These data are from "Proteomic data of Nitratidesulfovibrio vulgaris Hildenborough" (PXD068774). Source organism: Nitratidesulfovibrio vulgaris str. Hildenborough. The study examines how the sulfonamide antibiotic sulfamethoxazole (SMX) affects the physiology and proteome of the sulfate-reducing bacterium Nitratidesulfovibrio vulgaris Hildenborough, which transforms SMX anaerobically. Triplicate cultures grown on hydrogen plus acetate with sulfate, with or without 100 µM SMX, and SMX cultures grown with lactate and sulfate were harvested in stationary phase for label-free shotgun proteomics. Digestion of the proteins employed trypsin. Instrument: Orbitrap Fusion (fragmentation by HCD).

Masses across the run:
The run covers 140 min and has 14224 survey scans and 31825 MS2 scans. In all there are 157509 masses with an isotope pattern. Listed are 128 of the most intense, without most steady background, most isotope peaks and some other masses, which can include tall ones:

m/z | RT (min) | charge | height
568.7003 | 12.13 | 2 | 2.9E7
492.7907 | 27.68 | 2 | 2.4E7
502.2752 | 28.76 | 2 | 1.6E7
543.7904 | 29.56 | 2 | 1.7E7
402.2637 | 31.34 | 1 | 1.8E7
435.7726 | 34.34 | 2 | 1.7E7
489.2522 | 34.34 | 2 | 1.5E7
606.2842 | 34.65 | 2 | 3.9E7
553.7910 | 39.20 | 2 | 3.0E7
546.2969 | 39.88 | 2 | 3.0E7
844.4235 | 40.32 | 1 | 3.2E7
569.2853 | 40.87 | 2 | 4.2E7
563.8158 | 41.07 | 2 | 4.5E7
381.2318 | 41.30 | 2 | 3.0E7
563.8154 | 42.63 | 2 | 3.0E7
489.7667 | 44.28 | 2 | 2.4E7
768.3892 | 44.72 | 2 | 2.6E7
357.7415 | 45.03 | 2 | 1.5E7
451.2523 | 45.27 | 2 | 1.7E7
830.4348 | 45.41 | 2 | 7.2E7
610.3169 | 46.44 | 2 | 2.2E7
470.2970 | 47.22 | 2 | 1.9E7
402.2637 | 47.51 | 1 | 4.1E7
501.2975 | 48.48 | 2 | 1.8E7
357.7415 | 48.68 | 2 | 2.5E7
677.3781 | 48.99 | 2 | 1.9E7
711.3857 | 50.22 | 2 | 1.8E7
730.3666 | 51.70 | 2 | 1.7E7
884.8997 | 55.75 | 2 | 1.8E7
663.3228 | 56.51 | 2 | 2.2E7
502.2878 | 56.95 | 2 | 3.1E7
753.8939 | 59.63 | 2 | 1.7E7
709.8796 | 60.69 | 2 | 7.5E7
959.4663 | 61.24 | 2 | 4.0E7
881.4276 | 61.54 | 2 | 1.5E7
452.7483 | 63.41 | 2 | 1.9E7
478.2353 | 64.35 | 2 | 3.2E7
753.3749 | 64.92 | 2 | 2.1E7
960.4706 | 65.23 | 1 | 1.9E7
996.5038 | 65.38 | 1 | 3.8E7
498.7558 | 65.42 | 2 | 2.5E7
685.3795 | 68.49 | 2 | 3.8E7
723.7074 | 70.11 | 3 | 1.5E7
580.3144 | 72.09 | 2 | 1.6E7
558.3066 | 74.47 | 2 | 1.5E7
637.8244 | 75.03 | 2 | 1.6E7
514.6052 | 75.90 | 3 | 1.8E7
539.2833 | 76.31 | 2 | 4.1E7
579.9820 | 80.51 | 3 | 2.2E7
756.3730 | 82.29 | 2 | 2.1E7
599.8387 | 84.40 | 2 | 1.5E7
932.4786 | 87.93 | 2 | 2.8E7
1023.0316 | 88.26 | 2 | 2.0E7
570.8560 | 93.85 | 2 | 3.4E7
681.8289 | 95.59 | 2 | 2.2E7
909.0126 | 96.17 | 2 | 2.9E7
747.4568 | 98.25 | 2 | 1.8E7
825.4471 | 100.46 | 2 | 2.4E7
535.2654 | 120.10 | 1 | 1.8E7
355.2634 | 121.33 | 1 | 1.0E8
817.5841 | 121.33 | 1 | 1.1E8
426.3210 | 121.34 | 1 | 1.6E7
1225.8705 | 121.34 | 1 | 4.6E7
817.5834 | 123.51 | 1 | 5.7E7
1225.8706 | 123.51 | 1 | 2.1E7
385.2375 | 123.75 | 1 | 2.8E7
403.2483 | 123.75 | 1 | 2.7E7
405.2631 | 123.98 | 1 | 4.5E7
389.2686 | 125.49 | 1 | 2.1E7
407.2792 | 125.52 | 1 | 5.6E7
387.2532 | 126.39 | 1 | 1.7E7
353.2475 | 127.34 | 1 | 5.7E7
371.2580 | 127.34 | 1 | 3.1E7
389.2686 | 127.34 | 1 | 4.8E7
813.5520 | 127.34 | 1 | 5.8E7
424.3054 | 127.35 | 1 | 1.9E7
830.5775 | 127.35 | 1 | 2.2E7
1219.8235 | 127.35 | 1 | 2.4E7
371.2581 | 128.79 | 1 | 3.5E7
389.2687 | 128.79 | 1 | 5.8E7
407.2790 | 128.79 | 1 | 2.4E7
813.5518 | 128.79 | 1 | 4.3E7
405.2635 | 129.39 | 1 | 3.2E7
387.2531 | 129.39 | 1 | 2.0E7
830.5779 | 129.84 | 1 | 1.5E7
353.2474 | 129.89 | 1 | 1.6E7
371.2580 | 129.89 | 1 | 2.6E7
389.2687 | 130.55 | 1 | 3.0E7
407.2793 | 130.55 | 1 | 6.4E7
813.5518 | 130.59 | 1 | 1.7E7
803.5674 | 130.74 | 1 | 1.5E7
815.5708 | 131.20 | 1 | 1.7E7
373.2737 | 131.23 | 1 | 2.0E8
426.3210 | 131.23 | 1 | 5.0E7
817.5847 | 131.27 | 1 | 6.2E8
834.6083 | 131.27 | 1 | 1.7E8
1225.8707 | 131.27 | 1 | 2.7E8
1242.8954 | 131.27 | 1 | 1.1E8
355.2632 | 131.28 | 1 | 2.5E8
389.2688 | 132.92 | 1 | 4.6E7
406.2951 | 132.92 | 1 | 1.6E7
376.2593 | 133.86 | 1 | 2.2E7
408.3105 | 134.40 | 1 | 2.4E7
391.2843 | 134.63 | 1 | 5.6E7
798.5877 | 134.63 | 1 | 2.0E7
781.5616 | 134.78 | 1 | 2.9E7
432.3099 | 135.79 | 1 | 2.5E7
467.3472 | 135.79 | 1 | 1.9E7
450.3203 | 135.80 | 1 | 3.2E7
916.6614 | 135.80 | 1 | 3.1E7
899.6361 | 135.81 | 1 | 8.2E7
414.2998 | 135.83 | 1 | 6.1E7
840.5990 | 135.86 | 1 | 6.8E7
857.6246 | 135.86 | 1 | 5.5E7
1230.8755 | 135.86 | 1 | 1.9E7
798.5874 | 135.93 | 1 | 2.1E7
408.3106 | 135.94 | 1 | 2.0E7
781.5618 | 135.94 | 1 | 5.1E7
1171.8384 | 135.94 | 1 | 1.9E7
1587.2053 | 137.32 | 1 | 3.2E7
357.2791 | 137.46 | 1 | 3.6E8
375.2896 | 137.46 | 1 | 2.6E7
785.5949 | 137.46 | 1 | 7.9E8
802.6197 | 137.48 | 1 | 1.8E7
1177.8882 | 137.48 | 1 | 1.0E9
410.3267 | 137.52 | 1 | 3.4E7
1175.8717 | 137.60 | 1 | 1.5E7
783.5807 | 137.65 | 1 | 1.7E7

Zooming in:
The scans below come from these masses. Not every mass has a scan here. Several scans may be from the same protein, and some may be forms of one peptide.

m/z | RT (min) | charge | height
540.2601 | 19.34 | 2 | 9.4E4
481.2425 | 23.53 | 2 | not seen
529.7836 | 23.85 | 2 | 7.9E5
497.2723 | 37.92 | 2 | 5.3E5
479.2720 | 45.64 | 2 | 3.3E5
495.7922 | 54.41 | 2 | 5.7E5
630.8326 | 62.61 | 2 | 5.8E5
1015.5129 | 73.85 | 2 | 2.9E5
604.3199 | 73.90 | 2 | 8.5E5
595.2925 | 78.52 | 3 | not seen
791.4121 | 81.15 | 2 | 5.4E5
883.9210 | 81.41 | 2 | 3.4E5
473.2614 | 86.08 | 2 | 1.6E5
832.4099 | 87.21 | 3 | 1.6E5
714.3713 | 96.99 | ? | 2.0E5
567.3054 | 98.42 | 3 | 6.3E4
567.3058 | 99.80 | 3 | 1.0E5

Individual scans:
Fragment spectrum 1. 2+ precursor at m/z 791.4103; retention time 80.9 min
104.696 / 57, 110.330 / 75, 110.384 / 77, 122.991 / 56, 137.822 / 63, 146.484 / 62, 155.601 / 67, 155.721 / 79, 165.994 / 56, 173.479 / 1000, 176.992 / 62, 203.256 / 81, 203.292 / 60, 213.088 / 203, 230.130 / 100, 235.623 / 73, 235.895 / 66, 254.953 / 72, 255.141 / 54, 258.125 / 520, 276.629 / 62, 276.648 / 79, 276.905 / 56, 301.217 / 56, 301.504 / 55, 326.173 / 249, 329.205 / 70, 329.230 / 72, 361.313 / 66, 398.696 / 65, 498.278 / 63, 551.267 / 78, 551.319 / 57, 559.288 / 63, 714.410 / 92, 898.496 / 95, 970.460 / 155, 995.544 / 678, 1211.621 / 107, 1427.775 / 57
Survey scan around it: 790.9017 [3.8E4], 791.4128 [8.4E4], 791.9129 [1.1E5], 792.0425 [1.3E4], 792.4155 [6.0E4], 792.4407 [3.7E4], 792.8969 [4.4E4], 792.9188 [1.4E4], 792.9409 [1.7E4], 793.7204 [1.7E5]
Call: AWIDTPPSPLDIEK [90%]
Peak labels: 714.41 (y6); 898.50 (y8); 995.54 (y9); 498.28 (y9 2+); 1211.62 (y11); 258.13 (b2); 230.13 (a2); 326.17 (int PLD)

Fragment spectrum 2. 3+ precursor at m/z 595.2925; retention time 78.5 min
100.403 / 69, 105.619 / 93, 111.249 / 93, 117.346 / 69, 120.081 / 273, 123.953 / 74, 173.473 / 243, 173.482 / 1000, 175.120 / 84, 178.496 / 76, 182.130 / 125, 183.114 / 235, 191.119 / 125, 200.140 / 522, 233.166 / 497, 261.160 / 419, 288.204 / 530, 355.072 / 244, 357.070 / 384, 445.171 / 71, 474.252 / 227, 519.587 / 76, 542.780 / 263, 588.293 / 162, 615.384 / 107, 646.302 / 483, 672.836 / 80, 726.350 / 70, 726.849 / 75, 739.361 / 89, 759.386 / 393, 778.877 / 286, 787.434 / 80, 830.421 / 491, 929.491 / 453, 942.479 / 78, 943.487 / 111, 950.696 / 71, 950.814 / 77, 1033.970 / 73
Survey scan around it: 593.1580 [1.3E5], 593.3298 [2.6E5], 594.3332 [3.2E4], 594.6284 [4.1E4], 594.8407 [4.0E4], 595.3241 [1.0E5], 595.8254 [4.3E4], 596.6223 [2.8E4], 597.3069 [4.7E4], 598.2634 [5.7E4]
Call: QVPDGFDTHGDIVDLR [90%]
Peak labels: 175.12 (y1); 288.20 (y2); 615.38 (y5); 787.43 (y7); 672.84 (y12 2+); 778.88 (y14 2+); 519.59 (y14 3+); 200.14 (a2); 120.08 (imm. F)
Probable co-eluting peptide: FLVALGDMPAR, charge 2, m/z 595.32; its peaks: 261.16 (b2); 474.25 (y4); 646.30 (y6); 759.39 (y7); 830.42 (y8); 929.49 (y9)

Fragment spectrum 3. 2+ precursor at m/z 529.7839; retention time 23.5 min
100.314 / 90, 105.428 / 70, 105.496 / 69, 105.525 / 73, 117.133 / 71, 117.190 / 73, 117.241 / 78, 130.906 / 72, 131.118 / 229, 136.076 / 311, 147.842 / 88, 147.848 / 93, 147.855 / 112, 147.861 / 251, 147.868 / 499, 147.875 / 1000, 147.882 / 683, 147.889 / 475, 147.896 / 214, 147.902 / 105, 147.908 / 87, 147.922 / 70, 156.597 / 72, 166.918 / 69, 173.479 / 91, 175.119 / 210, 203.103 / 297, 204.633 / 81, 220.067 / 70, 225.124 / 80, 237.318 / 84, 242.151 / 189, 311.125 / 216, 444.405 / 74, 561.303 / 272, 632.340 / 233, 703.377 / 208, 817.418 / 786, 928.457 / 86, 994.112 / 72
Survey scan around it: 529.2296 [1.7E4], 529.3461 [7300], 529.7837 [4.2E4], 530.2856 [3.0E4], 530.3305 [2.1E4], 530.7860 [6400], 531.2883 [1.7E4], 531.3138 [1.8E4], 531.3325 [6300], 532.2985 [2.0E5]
Call: LQNAAASIDR [99%]
Peak labels: 175.12 (y1); 561.30 (y5); 632.34 (y6); 703.38 (y7); 817.42 (y8); 242.15 (b2); 928.46 (y9-NH3); 225.12 (b2-NH3)

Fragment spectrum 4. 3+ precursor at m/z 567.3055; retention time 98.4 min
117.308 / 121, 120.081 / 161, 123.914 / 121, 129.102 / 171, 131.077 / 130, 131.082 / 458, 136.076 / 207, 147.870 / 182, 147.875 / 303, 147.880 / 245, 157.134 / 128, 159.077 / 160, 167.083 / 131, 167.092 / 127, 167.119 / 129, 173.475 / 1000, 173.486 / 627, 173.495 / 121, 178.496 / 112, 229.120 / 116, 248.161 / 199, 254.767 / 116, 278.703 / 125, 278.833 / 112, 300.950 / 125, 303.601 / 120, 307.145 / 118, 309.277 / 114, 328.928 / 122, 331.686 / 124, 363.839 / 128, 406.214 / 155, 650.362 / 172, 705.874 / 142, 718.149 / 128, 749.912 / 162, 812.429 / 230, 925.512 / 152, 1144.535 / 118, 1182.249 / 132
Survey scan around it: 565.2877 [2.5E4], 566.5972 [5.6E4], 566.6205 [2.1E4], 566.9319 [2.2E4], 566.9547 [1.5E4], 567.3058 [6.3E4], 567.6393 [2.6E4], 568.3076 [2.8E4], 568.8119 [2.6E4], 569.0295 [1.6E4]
Call: SALEGAFVLHDNVVTK [90%]
Peak labels: 248.16 (y2); 812.43 (y7); 925.51 (y8); 650.36 (y12 2+); 159.08 (b2); 129.10 (y1-H2O); 705.87 (y13-H2O 2+); 131.08 (a2); 120.08 (imm. F)

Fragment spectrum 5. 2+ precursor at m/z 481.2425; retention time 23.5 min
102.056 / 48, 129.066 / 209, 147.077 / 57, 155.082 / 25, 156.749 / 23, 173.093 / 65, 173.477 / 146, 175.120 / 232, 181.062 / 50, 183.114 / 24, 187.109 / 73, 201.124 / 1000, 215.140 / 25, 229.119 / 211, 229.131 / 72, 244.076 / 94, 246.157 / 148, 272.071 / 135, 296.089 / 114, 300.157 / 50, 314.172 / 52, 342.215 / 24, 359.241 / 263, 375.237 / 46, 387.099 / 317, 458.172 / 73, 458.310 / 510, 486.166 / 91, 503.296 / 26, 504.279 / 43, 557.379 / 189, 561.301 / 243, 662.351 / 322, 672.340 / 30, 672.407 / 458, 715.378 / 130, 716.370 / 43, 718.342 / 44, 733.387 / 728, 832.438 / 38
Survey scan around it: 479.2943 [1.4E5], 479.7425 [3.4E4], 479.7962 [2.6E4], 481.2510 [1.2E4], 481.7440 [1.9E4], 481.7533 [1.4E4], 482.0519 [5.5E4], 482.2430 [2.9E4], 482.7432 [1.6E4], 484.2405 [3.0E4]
Call: EC(+57.02)DVVIAR [99%]
Peak labels: 175.12 (y1); 246.16 (y2); 359.24 (y3); 458.31 (y4); 557.38 (y5); 672.41 (y6); 832.44 (y7); 229.13 (y2-NH3); 342.22 (y3-NH3); 272.07 (b2-H2O); 387.10 (b3-H2O); 486.17 (b4-H2O); 102.06 (a1); 314.17 (int DVV)

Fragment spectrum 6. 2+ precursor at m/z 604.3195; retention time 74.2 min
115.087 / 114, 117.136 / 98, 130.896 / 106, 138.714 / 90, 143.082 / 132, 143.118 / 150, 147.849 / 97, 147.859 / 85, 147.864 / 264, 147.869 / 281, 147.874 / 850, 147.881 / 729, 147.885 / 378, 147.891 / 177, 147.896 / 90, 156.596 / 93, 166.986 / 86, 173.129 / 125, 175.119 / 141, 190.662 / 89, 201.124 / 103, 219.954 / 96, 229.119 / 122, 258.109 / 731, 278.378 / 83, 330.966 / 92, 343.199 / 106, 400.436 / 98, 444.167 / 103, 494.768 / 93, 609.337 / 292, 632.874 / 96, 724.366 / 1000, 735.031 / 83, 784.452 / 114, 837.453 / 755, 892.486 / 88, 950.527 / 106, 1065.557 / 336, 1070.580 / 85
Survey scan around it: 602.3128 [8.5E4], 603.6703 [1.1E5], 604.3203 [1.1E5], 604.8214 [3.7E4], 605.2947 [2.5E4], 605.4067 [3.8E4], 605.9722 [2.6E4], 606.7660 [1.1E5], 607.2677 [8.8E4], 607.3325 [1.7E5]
Call: AADLLDSFTVR [99%]
Peak labels: 175.12 (y1); 609.34 (y5); 724.37 (y6); 837.45 (y7); 950.53 (y8); 1065.56 (y9); 143.08 (b2); 258.11 (b3); 115.09 (a2); 173.13 (int TV-CO); 201.12 (int TV); 229.12 (int DL)

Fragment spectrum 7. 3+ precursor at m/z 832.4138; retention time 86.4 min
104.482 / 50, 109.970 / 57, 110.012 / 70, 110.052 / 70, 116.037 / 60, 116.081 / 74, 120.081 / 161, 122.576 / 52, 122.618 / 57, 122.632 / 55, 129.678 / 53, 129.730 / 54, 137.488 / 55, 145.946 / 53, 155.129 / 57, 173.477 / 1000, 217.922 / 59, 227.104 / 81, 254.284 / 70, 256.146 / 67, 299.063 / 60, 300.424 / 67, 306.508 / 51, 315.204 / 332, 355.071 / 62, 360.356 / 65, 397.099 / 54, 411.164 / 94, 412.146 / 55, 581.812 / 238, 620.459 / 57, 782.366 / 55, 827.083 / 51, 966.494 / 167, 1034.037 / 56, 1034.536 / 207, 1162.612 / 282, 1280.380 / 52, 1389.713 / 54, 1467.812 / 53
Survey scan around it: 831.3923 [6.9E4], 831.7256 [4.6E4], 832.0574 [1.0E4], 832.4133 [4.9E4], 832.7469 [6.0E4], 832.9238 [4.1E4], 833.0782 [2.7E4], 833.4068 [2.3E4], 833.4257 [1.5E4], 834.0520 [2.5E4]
Call: unidentified

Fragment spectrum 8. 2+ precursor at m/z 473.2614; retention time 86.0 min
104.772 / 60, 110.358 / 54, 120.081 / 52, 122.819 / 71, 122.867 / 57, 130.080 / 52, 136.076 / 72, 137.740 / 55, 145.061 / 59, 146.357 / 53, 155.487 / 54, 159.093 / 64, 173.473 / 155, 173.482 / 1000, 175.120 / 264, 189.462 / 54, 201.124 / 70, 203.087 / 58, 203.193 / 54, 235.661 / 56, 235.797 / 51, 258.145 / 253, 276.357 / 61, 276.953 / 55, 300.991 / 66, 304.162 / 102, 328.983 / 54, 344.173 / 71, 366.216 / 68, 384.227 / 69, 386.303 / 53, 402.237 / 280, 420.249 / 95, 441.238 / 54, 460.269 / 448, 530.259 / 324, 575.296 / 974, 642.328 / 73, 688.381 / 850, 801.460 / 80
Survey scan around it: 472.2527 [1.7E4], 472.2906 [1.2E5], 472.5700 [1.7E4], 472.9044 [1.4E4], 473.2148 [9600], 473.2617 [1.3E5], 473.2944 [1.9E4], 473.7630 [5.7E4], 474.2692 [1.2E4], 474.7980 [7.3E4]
Call: SGLLDVWR [99%]
Peak labels: 175.12 (y1); 460.27 (y3); 575.30 (y4); 688.38 (y5); 801.46 (y6); 145.06 (b2); 258.15 (b3); 344.17 (y2-NH3); 159.09 (imm. W)

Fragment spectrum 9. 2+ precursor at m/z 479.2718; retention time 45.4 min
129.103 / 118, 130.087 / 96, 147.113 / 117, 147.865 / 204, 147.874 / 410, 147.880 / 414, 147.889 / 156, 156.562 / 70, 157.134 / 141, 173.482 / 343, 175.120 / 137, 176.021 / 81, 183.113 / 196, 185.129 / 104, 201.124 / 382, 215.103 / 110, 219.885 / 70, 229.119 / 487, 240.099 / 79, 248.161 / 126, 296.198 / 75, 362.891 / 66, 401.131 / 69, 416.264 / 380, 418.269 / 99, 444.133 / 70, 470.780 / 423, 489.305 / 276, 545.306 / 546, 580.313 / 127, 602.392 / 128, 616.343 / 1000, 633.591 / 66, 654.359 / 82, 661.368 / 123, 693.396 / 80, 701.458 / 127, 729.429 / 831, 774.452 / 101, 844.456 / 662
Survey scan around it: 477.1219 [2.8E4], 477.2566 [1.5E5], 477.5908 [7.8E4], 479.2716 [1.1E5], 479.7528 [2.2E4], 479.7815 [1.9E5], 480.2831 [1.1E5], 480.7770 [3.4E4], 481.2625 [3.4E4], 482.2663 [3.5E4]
Call: LDLAELQR [99%]
Peak labels: 175.12 (y1); 416.26 (y3); 545.31 (y4); 616.34 (y5); 729.43 (y6); 844.46 (y7); 229.12 (b2); 201.12 (a2); 157.13 (int LA-CO); 185.13 (int LA)

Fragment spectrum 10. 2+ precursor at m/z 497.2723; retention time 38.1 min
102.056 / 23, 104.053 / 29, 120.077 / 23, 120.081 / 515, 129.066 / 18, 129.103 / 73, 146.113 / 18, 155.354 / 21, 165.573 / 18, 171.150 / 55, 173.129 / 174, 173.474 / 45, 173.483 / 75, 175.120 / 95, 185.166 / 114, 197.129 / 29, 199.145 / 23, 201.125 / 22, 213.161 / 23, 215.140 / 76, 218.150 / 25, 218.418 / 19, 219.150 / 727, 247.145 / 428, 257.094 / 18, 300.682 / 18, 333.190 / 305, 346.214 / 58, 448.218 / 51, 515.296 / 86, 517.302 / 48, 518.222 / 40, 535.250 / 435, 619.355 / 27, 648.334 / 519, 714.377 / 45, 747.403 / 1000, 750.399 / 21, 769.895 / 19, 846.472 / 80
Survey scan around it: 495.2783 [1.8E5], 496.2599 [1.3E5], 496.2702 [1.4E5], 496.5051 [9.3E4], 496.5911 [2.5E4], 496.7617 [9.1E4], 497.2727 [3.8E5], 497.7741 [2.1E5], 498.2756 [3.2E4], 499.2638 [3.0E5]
Call: FVVISDGTR [99%]
Peak labels: 175.12 (y1); 333.19 (y3); 448.22 (y4); 535.25 (y5); 648.33 (y6); 747.40 (y7); 846.47 (y8); 247.15 (b2); 346.21 (b3); 518.22 (y5-NH3); 219.15 (a2); 171.15 (int VV-CO); 173.13 (int IS-CO); 185.17 (int VI-CO); 199.15 (int VV); 201.13 (int IS); 213.16 (int VI); 120.08 (imm. F)

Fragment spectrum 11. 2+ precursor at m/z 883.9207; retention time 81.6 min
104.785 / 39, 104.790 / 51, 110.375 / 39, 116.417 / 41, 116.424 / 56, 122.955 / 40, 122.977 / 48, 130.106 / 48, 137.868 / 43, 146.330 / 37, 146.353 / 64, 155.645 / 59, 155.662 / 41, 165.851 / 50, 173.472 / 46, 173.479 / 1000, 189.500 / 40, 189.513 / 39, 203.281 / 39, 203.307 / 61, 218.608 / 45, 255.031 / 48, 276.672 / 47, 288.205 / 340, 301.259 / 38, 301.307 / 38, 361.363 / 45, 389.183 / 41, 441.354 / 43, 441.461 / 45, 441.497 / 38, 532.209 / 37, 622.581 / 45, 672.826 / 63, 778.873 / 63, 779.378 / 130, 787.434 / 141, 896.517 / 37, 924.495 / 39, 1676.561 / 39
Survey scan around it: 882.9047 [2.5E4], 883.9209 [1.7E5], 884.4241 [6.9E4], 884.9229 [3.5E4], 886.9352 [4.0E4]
Compared with scan 2, this peptide measures about 17.03 Da lighter. The peaks in common include scan 2's y2, y7, y12 2+ and y14 2+.
Call: (-17.03)-QVPDGFDTHGDIVDLR [90%]
Peak labels: 288.21 (y2); 787.43 (y7); 924.50 (y8); 672.83 (y12 2+); 778.87 (y14 2+)

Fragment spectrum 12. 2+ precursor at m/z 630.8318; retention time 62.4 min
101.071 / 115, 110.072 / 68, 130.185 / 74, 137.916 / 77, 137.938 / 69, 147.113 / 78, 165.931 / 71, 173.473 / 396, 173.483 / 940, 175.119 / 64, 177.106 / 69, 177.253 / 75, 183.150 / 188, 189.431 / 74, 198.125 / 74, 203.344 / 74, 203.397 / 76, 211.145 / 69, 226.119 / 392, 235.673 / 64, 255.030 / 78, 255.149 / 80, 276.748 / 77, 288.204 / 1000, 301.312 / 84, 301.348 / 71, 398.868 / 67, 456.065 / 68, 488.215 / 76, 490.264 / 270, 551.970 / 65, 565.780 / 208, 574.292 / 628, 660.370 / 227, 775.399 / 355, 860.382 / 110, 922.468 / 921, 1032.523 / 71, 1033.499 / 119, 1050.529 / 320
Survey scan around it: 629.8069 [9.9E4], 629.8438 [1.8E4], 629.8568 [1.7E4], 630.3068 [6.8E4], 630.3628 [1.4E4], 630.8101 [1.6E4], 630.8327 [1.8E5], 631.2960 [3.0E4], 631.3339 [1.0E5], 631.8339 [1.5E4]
Call: LPQFDAVSDIR [99%]
Peak labels: 175.12 (y1); 288.20 (y2); 490.26 (y4); 660.37 (y6); 775.40 (y7); 922.47 (y8); 1050.53 (y9); 574.29 (y10 2+); 211.15 (b2); 1032.52 (y9-H2O); 1033.50 (y9-NH3); 565.78 (y10-NH3 2+); 183.15 (a2); 198.13 (int PQ-CO); 226.12 (int PQ); 488.22 (int PQFD); 101.07 (imm. Q)

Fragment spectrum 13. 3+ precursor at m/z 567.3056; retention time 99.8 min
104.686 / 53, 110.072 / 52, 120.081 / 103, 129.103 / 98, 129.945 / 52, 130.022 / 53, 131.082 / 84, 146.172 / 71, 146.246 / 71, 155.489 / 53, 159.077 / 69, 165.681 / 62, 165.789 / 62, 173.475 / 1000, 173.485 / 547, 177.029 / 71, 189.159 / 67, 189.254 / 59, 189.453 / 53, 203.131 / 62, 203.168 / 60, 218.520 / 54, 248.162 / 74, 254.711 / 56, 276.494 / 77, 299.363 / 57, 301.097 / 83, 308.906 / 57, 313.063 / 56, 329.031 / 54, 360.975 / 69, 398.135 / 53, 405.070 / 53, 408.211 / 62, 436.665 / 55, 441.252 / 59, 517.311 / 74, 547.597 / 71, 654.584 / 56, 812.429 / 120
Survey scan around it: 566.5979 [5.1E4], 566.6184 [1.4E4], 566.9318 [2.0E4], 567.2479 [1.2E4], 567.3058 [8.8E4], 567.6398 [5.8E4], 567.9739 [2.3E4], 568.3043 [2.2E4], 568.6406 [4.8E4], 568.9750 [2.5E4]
Same precursor as scan 4. Recurring here: that scan's b2, y2 and y7.
Call: SALEGAFVLHDNVVTK [60%] / another sequence or form [40%]
Peak labels: 248.16 (y2); 812.43 (y7); 159.08 (b2); 129.10 (y1-H2O); 131.08 (a2); 110.07 (imm. H); 120.08 (imm. F)

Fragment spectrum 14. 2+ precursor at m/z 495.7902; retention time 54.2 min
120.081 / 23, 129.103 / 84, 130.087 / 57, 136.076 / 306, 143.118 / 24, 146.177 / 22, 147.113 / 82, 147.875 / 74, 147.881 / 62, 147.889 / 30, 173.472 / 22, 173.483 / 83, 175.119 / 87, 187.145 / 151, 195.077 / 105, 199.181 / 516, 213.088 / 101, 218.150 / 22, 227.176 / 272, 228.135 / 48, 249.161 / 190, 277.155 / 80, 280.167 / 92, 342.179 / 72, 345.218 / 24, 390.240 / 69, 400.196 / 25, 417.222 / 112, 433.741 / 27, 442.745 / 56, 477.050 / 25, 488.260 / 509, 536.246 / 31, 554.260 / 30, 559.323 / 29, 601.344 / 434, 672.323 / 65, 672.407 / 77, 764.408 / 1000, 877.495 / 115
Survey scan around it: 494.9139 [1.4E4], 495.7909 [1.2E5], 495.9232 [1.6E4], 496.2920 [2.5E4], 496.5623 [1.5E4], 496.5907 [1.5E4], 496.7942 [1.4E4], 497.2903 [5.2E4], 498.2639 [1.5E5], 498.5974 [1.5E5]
Call: LLYLANAGR [99%]
Peak labels: 175.12 (y1); 417.22 (y4); 488.26 (y5); 601.34 (y6); 764.41 (y7); 877.50 (y8); 227.18 (b2); 390.24 (b3); 400.20 (y4-NH3); 199.18 (a2); 249.16 (int LY-CO); 277.16 (int LY); 136.08 (imm. Y)

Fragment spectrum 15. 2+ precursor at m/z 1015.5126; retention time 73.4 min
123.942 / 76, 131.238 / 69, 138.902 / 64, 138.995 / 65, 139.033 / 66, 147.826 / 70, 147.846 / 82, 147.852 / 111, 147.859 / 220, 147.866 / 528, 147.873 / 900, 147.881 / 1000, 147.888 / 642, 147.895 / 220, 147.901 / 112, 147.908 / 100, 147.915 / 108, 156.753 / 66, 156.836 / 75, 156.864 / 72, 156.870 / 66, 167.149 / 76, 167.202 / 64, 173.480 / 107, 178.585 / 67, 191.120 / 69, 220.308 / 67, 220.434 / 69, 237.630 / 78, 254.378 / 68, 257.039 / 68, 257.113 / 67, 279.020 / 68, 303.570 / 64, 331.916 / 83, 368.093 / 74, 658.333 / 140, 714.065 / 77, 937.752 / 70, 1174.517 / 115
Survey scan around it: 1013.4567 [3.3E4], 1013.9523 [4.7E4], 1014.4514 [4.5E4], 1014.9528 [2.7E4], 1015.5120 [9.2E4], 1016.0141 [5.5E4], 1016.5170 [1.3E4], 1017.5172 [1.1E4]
Call: LTSIVLTQSGQEDPWAER [60%] / another sequence or form [40%]
Peak labels: 658.33 (y5); 1174.52 (y10)

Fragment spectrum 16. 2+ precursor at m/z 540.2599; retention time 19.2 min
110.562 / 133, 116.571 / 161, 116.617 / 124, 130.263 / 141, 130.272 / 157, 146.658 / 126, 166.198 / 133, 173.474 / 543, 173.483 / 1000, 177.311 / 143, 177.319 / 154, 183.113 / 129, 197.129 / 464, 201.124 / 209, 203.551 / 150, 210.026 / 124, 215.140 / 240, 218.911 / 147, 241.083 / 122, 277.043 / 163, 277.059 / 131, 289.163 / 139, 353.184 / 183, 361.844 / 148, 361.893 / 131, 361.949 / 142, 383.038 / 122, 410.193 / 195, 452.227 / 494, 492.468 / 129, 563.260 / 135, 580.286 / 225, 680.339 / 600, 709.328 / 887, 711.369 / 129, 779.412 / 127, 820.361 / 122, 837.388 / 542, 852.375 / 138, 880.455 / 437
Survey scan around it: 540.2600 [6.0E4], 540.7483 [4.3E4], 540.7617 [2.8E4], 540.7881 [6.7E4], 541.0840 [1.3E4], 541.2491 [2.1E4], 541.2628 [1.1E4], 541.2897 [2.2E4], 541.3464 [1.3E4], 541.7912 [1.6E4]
Call: ELQEQYNR [99%]
Peak labels: 289.16 (y2); 452.23 (y3); 580.29 (y4); 709.33 (y5); 837.39 (y6); 563.26 (y4-NH3); 820.36 (y6-NH3); 410.19 (y6-H2O 2+); 353.18 (b3-H2O); 215.14 (a2)

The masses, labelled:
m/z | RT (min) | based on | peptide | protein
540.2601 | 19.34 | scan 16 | ELQEQYNR | Damage-control phosphatase ARMT1-like metal-binding domain-containing protein (Q72AV3)
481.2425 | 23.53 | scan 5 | EC(+57.02)DVVIAR | Damage-control phosphatase ARMT1-like metal-binding domain-containing protein (Q72AV3)
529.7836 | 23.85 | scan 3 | LQNAAASIDR | L-lactate permease (Q728C1)
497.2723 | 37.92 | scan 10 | FVVISDGTR | Damage-control phosphatase ARMT1-like metal-binding domain-containing protein (Q72AV3)
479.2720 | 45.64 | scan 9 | LDLAELQR | Damage-control phosphatase ARMT1-like metal-binding domain-containing protein (Q72AV3)
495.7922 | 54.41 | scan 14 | LLYLANAGR | Damage-control phosphatase ARMT1-like metal-binding domain-containing protein (Q72AV3)
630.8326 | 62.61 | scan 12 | LPQFDAVSDIR | Damage-control phosphatase ARMT1-like metal-binding domain-containing protein (Q72AV3)
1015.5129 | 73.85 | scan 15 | LTSIVLTQSGQEDPWAER (uncertain) | Damage-control phosphatase ARMT1-like metal-binding domain-containing protein (Q72AV3), if the peptide is right
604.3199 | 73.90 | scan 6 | AADLLDSFTVR | Damage-control phosphatase ARMT1-like metal-binding domain-containing protein (Q72AV3)
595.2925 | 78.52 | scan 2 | QVPDGFDTHGDIVDLR | Damage-control phosphatase ARMT1-like metal-binding domain-containing protein (Q72AV3)
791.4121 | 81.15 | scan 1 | AWIDTPPSPLDIEK | Damage-control phosphatase ARMT1-like metal-binding domain-containing protein (Q72AV3)
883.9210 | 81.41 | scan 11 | (-17.03)-QVPDGFDTHGDIVDLR | Damage-control phosphatase ARMT1-like metal-binding domain-containing protein (Q72AV3)
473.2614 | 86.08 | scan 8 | SGLLDVWR | Damage-control phosphatase ARMT1-like metal-binding domain-containing protein (Q72AV3)
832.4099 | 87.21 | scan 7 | unlabelled | -
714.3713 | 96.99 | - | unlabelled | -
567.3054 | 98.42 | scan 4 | SALEGAFVLHDNVVTK | Damage-control phosphatase ARMT1-like metal-binding domain-containing protein (Q72AV3)
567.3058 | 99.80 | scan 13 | SALEGAFVLHDNVVTK (uncertain) | Damage-control phosphatase ARMT1-like metal-binding domain-containing protein (Q72AV3), if the peptide is right

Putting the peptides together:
- Scans 1, 2, 4, 5, 6, 8, 9, 10, 11, 12, 14 and 16: 11 peptides of Damage-control phosphatase ARMT1-like metal-binding domain-containing protein (DVU_1887, Q72AV3). These scans cover residues 4-14, 80-87, 160-170, 175-190, 193-223, 302-317, 329-337, 355-362 and 495-502 of its 580 residues. Scans 13 and 15 may belong here too.